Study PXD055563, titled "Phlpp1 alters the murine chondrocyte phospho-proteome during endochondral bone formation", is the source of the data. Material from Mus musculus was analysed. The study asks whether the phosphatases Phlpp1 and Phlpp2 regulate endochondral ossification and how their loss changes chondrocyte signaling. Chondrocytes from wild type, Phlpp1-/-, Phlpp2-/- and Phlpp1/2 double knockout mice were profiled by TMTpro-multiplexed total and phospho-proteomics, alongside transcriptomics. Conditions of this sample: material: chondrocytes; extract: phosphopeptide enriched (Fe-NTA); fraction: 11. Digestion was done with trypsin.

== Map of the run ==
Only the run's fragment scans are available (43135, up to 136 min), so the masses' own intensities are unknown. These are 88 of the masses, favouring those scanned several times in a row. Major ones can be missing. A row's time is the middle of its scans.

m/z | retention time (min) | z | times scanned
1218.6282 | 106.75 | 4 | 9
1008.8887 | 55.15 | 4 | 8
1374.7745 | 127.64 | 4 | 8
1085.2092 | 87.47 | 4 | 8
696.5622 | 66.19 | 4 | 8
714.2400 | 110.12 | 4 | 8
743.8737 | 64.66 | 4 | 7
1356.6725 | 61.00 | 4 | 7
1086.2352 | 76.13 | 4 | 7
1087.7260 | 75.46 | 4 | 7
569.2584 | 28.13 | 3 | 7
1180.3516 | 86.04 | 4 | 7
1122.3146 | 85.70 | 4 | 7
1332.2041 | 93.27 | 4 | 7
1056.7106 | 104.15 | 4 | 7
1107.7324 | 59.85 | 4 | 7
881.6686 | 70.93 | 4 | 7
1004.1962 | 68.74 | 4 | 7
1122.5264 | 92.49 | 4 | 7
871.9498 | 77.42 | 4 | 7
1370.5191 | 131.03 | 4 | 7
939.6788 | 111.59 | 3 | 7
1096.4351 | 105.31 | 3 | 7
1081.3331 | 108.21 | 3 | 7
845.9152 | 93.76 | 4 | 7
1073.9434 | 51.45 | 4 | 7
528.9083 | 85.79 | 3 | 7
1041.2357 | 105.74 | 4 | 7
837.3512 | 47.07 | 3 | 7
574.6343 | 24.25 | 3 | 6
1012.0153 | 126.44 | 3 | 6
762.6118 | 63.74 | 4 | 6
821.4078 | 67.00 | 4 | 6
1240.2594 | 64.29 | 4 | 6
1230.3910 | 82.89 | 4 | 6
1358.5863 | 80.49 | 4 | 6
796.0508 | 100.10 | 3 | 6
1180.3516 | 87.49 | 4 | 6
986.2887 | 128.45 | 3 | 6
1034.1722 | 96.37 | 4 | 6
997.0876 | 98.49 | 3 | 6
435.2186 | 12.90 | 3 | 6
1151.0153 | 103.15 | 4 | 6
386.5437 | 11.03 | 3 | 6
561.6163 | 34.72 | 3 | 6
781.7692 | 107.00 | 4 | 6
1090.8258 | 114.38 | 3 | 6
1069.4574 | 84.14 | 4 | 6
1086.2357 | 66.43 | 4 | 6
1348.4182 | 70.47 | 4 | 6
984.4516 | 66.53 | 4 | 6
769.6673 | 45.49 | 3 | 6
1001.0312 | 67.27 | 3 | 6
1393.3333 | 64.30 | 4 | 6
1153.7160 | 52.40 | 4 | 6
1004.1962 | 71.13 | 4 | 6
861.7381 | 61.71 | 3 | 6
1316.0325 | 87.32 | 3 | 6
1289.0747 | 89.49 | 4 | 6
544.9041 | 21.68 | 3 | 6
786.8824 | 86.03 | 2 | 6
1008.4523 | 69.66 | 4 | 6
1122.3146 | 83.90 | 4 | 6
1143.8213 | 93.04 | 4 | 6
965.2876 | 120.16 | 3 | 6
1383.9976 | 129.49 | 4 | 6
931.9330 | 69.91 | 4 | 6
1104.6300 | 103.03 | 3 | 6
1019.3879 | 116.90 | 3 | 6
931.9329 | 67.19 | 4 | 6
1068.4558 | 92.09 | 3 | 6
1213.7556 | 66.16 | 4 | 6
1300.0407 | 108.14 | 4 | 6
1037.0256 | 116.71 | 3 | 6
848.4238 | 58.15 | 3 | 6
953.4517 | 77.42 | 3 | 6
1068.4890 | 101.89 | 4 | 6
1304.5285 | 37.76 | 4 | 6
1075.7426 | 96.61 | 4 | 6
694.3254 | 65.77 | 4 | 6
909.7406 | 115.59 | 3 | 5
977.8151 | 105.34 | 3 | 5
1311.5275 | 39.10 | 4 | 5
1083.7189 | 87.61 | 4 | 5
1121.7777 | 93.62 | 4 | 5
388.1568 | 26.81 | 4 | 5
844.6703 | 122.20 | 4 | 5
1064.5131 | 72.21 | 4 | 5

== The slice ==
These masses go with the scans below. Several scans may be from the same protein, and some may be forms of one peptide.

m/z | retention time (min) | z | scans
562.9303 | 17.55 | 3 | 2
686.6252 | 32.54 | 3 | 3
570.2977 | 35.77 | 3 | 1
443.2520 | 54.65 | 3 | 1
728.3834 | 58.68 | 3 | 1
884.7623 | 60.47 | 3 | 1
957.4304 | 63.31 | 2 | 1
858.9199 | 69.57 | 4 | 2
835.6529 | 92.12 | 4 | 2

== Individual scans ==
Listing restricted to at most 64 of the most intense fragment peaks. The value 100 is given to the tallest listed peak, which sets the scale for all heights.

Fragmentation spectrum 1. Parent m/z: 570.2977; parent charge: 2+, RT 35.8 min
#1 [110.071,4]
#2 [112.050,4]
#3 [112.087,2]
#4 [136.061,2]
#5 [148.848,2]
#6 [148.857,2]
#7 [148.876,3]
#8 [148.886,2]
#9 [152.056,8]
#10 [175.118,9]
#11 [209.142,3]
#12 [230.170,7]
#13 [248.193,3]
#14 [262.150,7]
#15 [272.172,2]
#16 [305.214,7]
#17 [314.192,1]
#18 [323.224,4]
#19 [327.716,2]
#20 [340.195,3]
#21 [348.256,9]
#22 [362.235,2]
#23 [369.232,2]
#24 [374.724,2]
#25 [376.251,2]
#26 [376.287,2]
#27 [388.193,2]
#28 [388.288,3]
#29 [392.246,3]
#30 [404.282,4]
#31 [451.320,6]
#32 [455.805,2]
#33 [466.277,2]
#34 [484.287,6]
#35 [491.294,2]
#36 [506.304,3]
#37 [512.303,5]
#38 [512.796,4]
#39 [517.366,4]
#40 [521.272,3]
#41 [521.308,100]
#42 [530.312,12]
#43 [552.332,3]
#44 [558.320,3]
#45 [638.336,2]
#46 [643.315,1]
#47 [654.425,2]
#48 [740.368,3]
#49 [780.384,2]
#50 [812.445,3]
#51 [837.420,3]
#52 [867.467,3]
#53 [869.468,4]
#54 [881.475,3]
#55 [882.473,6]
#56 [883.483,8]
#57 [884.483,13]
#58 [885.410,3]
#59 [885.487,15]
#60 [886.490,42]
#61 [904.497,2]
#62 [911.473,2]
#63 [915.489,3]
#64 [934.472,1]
Annotation:
175.12 → y1
262.15 → y2
404.28 → b1
517.37 → b2
654.43 → b3
388.19 → y4-H3PO4
638.34 → y6-H3PO4
376.29 → a1
521.31 → precursor-H3PO4++
110.07 → imm. H
112.09 → imm. R-NH3
305.21 → intact tag
First choice: [TMTpro]-VLHS[Phospho]GSR (90%)

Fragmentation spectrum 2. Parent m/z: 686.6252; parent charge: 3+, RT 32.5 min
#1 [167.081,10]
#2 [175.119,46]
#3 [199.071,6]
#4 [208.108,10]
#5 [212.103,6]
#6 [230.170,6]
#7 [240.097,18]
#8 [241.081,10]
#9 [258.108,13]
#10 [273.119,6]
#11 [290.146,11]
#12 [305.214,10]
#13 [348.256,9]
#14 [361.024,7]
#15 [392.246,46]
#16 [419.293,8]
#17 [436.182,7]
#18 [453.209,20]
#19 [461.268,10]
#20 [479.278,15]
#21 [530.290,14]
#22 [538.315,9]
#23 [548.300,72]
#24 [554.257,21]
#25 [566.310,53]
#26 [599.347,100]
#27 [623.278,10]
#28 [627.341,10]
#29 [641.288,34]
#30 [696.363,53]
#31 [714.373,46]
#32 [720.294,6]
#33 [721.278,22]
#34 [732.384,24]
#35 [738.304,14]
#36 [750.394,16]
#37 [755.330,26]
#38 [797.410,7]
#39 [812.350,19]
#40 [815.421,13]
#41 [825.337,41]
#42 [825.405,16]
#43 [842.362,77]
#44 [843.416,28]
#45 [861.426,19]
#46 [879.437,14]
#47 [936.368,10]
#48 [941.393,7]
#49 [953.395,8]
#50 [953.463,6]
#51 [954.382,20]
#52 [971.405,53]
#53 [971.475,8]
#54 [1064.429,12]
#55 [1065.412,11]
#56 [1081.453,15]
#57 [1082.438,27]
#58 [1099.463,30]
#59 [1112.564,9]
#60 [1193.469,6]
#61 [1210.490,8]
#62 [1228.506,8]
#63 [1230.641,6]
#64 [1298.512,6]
Annotation:
175.12 → y1
290.15 → y2
453.21 → y3
554.26 → y4
641.29 → y5
755.33 → y6
842.36 → y7
971.41 → y8
1099.46 → y9
1228.51 → y10
392.25 → b1
479.28 → b2
273.12 → y2-NH3
436.18 → y3-NH3
623.28 → y5-H2O
738.30 → y6-NH3
825.34 → y7-NH3
953.40 → y8-H2O
954.38 → y8-NH3
1081.45 → y9-H2O
1082.44 → y9-NH3
1210.49 → y10-H2O
1298.51 → y11-NH3
461.27 → b2-H2O
548.30 → b3-H3PO4
732.38 → b5-H3PO4
812.35 → b5-H2O
861.43 → b6-H3PO4
941.39 → b6-H2O
240.10 → EQ-H2O internal
258.11 → EQ internal
305.21 → intact tag
First choice: [TMTpro]-SSS[Phospho]PSEQESNSTYDR (65%); or [TMTpro]-SSSPS[Phospho]EQESNSTYDR (35%)

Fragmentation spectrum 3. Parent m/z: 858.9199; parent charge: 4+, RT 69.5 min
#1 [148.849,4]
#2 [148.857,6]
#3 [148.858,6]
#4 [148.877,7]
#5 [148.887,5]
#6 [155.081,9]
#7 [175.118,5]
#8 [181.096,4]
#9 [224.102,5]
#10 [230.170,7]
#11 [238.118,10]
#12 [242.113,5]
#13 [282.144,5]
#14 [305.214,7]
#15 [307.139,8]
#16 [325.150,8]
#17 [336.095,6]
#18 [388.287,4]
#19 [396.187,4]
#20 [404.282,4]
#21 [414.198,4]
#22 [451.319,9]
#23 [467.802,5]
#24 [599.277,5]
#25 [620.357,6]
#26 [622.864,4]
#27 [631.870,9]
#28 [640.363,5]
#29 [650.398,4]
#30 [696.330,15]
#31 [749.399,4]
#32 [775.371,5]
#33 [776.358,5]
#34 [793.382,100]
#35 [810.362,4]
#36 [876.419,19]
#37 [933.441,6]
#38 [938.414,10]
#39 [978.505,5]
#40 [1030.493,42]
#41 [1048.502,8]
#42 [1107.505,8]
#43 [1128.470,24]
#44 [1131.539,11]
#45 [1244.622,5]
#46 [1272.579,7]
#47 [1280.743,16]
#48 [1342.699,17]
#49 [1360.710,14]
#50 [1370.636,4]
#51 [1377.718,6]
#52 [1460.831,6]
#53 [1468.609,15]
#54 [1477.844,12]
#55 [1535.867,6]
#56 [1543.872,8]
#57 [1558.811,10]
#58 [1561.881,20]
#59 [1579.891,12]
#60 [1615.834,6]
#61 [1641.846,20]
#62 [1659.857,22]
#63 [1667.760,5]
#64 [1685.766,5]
Annotation:
175.12 → y1
599.28 → y5
696.33 → y6
793.38 → y7
1128.47 → y10
775.37 → y7-H2O
776.36 → y7-NH3
876.42 → y8-H3PO4
933.44 → y9-H3PO4
1030.49 → y10-H3PO4
1131.54 → y11-H3PO4
1244.62 → y12-H3PO4
467.80 → b4-H3PO4++
1280.74 → b8-H3PO4
1360.71 → b8-H2O
1558.81 → b10-H2O
1579.89 → b11-H3PO4
1659.86 → b11-H2O
155.08 → PG internal
224.10 → PGS-H2O internal
242.11 → PGS internal
282.14 → PPS internal
336.10 → PGT[Phospho] internal
414.20 → PGSTA internal
305.21 → intact tag
First choice: [TMTpro]-AGK[TMTpro]S[Phospho]GTSTPTTPGSTAITPGT[Phospho]PPSYSSR (70%); or [TMTpro]-AGK[TMTpro]SGTST[Phospho]PTTPGSTAITPGT[Phospho]PPSYSSR (5%); or [TMTpro]-AGK[TMTpro]SGT[Phospho]STPTTPGSTAITPGT[Phospho]PPSYSSR (5%); or something else (20%)

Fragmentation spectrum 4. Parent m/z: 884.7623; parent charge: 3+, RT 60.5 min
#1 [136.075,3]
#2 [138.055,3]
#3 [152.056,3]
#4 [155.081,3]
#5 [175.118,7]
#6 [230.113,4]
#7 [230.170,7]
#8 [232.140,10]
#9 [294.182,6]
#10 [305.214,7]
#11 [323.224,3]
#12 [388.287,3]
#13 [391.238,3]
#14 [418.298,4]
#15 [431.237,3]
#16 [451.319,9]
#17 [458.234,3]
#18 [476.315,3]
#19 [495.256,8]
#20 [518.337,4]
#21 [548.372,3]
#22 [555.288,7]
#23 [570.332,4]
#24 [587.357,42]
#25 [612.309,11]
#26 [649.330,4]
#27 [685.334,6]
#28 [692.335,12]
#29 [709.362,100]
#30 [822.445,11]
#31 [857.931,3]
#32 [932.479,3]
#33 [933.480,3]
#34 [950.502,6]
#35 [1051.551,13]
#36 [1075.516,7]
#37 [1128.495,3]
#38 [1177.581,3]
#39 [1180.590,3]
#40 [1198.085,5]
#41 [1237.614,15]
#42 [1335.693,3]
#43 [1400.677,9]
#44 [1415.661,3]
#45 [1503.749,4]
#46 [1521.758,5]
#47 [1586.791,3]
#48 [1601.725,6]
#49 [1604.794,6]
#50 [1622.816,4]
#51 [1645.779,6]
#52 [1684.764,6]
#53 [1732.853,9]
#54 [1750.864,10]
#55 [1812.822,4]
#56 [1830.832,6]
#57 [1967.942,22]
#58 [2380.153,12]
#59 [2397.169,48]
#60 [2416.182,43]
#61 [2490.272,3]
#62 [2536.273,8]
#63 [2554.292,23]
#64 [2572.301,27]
Annotation:
175.12 → y1
232.14 → y2
458.23 → y4
555.29 → y5
612.31 → y6
709.36 → y7
822.45 → y8
950.50 → y9
1051.55 → y10
1180.59 → y11
1237.61 → y12
1400.68 → y13
518.34 → b2
1415.66 → b10
1601.73 → b12
1830.83 → b14
692.34 → y7-NH3
933.48 → y9-NH3
587.36 → b3-H2O
294.18 → b3-H2O++
391.24 → b5-H2O++
1684.76 → b13-H2O
1812.82 → b14-H2O
155.08 → PG internal
230.11 → TQ internal
136.08 → imm. Y
305.21 → intact tag
First choice: [TMTpro]-GRSPPQSSC[Trioxidation]YGETQIPGPPEGR (80%); or something else (20%)

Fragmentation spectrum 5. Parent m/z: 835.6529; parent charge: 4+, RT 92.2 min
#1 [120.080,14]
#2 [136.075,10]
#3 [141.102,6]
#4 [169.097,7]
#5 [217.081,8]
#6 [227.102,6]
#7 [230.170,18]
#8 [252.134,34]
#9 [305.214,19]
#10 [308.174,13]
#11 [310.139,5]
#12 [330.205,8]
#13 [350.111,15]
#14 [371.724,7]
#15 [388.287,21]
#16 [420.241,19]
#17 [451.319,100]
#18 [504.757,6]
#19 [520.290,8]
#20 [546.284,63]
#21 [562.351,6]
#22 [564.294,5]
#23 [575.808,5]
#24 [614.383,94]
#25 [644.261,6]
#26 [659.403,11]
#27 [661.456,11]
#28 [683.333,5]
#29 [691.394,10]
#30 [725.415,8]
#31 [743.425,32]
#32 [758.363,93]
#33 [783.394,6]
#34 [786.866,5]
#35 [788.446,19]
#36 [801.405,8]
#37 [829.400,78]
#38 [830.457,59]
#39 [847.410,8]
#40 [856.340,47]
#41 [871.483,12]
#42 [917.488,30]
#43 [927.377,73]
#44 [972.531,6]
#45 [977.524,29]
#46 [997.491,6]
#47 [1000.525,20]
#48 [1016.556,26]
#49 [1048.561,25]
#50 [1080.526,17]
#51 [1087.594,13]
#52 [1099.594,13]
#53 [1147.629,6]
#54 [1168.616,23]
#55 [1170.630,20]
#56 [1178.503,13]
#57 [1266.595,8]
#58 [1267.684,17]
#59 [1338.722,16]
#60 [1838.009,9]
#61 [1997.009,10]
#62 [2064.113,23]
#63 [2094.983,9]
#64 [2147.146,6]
Annotation:
451.32 → y1
614.38 → y2
743.43 → y3
830.46 → y4
977.52 → y5
1048.56 → y6
1147.63 → y7
1838.01 → y10
2064.11 → y12
420.24 → b1
644.26 → b3
856.34 → b5
927.38 → b6
725.42 → y3-H2O
2147.15 → y13-H3PO4
546.28 → b3-H3PO4
758.36 → b5-H3PO4
829.40 → b6-H3PO4
997.49 → b8-H3PO4
1178.50 → b9-H3PO4
2094.98 → b14-H3PO4
141.10 → AP-CO internal
169.10 → AP internal
217.08 → SE internal
227.10 → PE internal
350.11 → PAT[Phospho] internal
562.35 → EK[TMTpro] internal
659.40 → PEK[TMTpro] internal
691.39 → EK[TMTpro]E internal
788.45 → PEK[TMTpro]E internal
917.49 → PEK[TMTpro]EE internal
1016.56 → PEK[TMTpro]EEV internal
120.08 → imm. F
136.08 → imm. Y
305.21 → intact tag
First choice: [TMTpro]-DGS[Phospho]PDAPAT[Phospho]PEK[TMTpro]EEVAFSEYK[TMTpro] (99%)

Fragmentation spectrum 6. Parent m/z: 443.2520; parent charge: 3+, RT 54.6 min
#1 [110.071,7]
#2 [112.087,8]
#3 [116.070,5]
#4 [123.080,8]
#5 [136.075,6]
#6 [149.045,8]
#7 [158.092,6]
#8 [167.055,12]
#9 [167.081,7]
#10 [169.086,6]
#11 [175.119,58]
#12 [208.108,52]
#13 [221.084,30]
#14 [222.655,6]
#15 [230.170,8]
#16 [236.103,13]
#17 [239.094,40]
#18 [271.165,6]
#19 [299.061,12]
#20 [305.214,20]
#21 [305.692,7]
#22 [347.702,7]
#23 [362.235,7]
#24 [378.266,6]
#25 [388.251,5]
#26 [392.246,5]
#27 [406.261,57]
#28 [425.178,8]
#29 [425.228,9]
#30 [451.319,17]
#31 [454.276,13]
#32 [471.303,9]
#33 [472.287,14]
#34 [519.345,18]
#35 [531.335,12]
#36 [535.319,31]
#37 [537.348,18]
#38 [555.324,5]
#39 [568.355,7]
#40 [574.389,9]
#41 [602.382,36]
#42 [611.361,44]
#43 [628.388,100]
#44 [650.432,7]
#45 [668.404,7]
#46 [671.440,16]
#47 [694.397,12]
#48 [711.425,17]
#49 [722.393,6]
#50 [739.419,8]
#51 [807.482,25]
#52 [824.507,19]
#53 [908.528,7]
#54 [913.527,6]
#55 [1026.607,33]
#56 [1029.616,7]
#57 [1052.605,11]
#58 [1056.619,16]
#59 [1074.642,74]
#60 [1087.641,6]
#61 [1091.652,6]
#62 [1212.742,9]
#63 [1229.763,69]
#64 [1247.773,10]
Annotation:
175.12 → y1
222.66 → y3++
531.34 → y4
628.39 → y5
406.26 → b1
519.35 → b2
158.09 → y1-NH3
611.36 → y5-NH3
305.69 → y5-H2O++
711.43 → y6-H3PO4
824.51 → y7-H3PO4
602.38 → b3-H3PO4
378.27 → a1
454.28 → PSLR internal
112.09 → imm. R-NH3
305.21 → intact tag
First choice: [TMTpro]-TLT[Phospho]PSLRR (99%)

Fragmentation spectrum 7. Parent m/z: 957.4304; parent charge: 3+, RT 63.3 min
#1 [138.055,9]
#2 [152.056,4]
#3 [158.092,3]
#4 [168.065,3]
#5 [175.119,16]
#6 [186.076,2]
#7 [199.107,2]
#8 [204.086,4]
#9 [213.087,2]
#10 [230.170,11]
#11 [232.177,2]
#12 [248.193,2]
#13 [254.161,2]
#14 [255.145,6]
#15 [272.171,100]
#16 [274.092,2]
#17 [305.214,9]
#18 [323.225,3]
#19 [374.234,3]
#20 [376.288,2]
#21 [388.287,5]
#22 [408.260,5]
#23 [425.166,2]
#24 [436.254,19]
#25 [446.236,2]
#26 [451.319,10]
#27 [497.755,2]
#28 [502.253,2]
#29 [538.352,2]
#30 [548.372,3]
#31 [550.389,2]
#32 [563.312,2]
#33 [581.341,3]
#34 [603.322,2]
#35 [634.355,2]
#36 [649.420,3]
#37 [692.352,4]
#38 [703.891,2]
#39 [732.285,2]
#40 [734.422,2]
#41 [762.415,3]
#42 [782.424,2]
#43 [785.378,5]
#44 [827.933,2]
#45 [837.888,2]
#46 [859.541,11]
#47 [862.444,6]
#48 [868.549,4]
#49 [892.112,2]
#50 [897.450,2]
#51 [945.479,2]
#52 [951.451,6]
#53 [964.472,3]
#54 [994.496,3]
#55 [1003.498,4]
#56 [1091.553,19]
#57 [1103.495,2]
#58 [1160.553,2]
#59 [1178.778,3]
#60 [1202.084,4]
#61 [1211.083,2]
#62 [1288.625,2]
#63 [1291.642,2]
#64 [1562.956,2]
Annotation:
451.32 → y1
538.35 → y2
782.42 → y4
897.45 → y5
994.50 → y6
497.76 → y6++
1091.55 → y7
563.31 → b3
692.35 → b4
1003.50 → b7-H3PO4
305.21 → intact tag
First choice: [TMTpro]-GNSELS[Phospho]EAENM[Oxidation]DTPPDDESK[TMTpro] selected as M+1 (75%); or [TMTpro]-GNSELSEAENM[Oxidation]DT[Phospho]PPDDESK[TMTpro] selected as M+1 (10%); or something else (15%)

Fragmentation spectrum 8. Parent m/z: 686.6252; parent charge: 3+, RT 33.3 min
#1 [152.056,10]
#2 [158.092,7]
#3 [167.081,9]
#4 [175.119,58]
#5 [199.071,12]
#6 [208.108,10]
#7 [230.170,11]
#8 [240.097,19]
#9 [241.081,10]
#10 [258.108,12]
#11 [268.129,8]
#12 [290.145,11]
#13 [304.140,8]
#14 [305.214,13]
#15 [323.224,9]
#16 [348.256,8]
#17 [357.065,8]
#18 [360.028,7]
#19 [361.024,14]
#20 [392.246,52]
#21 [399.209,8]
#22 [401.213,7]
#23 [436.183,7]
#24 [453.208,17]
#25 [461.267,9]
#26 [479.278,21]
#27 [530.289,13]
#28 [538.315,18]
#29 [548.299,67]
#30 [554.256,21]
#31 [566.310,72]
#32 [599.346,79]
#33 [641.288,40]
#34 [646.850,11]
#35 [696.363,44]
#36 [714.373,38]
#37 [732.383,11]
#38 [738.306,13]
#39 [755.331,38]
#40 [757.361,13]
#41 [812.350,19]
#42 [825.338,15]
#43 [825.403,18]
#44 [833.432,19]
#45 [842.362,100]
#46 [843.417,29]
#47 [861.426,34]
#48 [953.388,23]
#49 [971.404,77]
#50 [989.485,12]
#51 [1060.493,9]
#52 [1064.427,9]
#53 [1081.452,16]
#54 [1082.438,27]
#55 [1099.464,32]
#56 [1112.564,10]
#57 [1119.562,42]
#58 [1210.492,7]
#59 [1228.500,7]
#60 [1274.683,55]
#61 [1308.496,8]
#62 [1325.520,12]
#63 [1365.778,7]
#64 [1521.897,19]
Annotation:
175.12 → y1
290.15 → y2
453.21 → y3
554.26 → y4
641.29 → y5
755.33 → y6
842.36 → y7
971.40 → y8
1099.46 → y9
1228.50 → y10
392.25 → b1
479.28 → b2
566.31 → b3
158.09 → y1-NH3
436.18 → y3-NH3
738.31 → y6-NH3
825.34 → y7-NH3
953.39 → y8-H2O
1081.45 → y9-H2O
1082.44 → y9-NH3
1210.49 → y10-H2O
461.27 → b2-H2O
548.30 → b3-H2O
732.38 → b5-H3PO4
812.35 → b5-H2O
861.43 → b6-H3PO4
989.49 → b7-H3PO4
538.32 → a3
240.10 → EQ-H2O internal
258.11 → EQ internal
305.21 → intact tag
First choice: [TMTpro]-SSSPS[Phospho]EQESNSTYDR (60%); or [TMTpro]-SSS[Phospho]PSEQESNSTYDR (40%)

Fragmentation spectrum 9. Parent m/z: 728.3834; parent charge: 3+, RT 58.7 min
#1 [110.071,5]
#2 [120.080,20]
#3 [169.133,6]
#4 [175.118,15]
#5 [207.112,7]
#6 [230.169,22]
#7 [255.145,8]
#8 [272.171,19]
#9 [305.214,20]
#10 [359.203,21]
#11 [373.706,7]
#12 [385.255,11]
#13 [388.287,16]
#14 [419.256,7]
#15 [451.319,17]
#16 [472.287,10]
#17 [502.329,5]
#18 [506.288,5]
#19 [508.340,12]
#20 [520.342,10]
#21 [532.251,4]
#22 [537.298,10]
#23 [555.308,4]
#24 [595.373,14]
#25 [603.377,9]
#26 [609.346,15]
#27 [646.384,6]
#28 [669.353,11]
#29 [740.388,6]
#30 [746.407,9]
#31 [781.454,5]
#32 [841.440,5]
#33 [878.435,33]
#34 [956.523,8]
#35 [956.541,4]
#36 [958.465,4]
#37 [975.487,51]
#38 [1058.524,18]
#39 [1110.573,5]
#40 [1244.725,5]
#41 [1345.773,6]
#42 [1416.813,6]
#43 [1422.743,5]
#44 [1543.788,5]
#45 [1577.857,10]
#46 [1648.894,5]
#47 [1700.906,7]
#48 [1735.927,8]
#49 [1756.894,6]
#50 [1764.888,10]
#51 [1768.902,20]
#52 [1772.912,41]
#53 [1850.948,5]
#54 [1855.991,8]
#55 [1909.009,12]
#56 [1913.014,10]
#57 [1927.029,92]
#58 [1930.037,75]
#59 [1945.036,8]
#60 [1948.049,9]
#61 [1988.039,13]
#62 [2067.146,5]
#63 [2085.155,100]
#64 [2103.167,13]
Annotation:
175.12 → y1
272.17 → y2
385.26 → y3
1764.89 → y12
419.26 → b1
506.29 → b2
669.35 → b3
740.39 → b4
841.44 → b5
255.15 → y2-NH3
1244.73 → y8-H3PO4
1345.77 → y9-H3PO4
1416.81 → y10-H3PO4
1700.91 → b10-H3PO4
305.21 → intact tag
First choice: [TMTpro]-NSYATTENK[TMTpro]T[Phospho]LPR (65%); or [TMTpro]-NSYATT[Phospho]ENK[TMTpro]TLPR (20%)

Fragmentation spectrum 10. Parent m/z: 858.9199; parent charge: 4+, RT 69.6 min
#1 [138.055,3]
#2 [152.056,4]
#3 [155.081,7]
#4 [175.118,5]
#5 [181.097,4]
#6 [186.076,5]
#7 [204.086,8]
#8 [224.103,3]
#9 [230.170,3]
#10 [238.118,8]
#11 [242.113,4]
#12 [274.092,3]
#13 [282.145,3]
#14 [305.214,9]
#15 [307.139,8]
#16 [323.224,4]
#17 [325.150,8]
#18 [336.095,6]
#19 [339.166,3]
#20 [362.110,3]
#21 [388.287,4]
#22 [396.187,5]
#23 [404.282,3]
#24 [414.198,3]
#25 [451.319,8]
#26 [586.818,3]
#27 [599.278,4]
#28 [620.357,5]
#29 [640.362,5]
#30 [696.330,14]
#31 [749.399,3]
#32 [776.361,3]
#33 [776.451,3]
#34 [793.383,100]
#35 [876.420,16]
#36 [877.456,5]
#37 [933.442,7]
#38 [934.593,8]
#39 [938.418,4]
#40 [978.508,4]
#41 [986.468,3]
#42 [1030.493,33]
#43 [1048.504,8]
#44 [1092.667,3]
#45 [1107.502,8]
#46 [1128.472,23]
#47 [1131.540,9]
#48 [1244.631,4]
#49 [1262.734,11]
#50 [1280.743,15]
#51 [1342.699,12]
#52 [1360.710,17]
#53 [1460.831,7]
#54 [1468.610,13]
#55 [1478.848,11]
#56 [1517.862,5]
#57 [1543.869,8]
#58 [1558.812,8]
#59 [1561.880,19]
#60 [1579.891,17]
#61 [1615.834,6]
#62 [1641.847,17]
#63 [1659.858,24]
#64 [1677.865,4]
Annotation:
175.12 → y1
599.28 → y5
696.33 → y6
793.38 → y7
1128.47 → y10
1677.87 → b11
776.36 → y7-NH3
876.42 → y8-H3PO4
933.44 → y9-H3PO4
1030.49 → y10-H3PO4
1131.54 → y11-H3PO4
1244.63 → y12-H3PO4
934.59 → b4-H3PO4
1092.67 → b6-H3PO4
586.82 → b6-H2O++
1280.74 → b8-H3PO4
1360.71 → b8-H2O
1478.85 → b10-H3PO4
1558.81 → b10-H2O
1579.89 → b11-H3PO4
1659.86 → b11-H2O
155.08 → PG internal
224.10 → PGS-H2O internal
242.11 → PGS internal
282.15 → PPS internal
336.10 → PGT[Phospho] internal
414.20 → PGSTA internal
305.21 → intact tag
First choice: [TMTpro]-AGK[TMTpro]S[Phospho]GTSTPTTPGSTAITPGT[Phospho]PPSYSSR (55%); or [TMTpro]-AGK[TMTpro]SGT[Phospho]STPTTPGSTAITPGT[Phospho]PPSYSSR (15%); or [TMTpro]-AGK[TMTpro]SGTST[Phospho]PTTPGSTAITPGT[Phospho]PPSYSSR (15%); or [TMTpro]-AGK[TMTpro]SGTS[Phospho]TPTTPGSTAITPGT[Phospho]PPSYSSR (10%)

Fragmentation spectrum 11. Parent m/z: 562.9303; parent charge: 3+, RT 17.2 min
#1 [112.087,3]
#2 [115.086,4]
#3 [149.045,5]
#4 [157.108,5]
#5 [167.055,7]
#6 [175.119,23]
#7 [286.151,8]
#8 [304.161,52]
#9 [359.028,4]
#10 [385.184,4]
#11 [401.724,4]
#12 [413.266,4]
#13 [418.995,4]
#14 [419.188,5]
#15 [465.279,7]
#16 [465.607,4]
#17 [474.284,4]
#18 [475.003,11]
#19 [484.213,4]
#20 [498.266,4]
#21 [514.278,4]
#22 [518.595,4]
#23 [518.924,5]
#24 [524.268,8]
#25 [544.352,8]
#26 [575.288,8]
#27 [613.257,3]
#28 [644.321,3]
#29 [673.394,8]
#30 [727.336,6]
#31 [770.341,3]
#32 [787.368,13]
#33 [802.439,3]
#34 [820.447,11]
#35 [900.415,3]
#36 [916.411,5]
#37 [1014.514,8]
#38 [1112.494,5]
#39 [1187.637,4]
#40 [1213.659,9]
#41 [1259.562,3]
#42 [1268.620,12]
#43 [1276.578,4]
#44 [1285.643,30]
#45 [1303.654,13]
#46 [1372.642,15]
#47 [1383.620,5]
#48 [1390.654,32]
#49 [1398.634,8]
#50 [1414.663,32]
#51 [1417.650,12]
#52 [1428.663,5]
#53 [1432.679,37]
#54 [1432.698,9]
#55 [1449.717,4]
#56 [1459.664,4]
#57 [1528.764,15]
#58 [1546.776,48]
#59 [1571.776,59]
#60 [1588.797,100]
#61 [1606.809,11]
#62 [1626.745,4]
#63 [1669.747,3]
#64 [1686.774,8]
Annotation:
175.12 → y1
304.16 → y2
419.19 → y3
575.29 → y4
787.37 → y6
916.41 → y7
900.42 → b4
1112.49 → b6
1383.62 → b8
157.11 → y1-H2O
286.15 → y2-H2O
770.34 → y6-NH3
385.18 → y6-H2O++
544.35 → b2-H3PO4
673.39 → b3-H3PO4
802.44 → b4-H3PO4
401.72 → b4-H3PO4++
1014.51 → b6-H3PO4
1285.64 → b8-H3PO4
1686.77 → precursor
484.21 → PDRD internal
613.26 → PDRDE internal
112.09 → imm. R-NH3
First choice: [TMTpro]-RT[Phospho]EEPDRDER (99%)

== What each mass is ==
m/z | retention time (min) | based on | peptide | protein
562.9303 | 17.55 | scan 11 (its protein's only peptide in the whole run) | [TMTpro]-RT[Phospho]EEPDRDER | Luc7l3 (rests on one peptide)
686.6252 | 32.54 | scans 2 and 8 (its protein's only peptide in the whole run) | [TMTpro]-SSS[Phospho]PSEQESNSTYDR (site uncertain) | Ddr2 (rests on one peptide)
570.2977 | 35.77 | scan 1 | [TMTpro]-VLHS[Phospho]GSR | Zc3h13
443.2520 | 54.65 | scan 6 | [TMTpro]-TLT[Phospho]PSLRR | Zc3h13
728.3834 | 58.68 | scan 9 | [TMTpro]-NSYATTENK[TMTpro]T[Phospho]LPR (site uncertain) | Baiap2
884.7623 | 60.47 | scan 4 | [TMTpro]-GRSPPQSSC[Trioxidation]YGETQIPGPPEGR (uncertain) | Nav1, if the peptide is right
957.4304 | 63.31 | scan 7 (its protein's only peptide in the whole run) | [TMTpro]-GNSELS[Phospho]EAENM[Oxidation]DTPPDDESK[TMTpro] selected as M+1 (site uncertain) | Ilf3 (rests on one peptide)
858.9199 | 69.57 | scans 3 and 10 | [TMTpro]-AGK[TMTpro]S[Phospho]GTSTPTTPGSTAITPGT[Phospho]PPSYSSR (site uncertain) | Map2
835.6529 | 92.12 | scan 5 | [TMTpro]-DGS[Phospho]PDAPAT[Phospho]PEK[TMTpro]EEVAFSEYK[TMTpro] | Map2

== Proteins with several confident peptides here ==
- Scans 1 and 6: 2 peptides of Zinc finger CCCH domain-containing protein 13 (Zc3h13, E9Q784). These scans cover residues 361-368 and 1292-1298 of its 1729 residues.
- Scans 3, 5 and 10: 2 peptides of Microtubule-associated protein 2 (Map2, P20357). These scans cover residues 1350-1370 and 1589-1616 of its 1828 residues.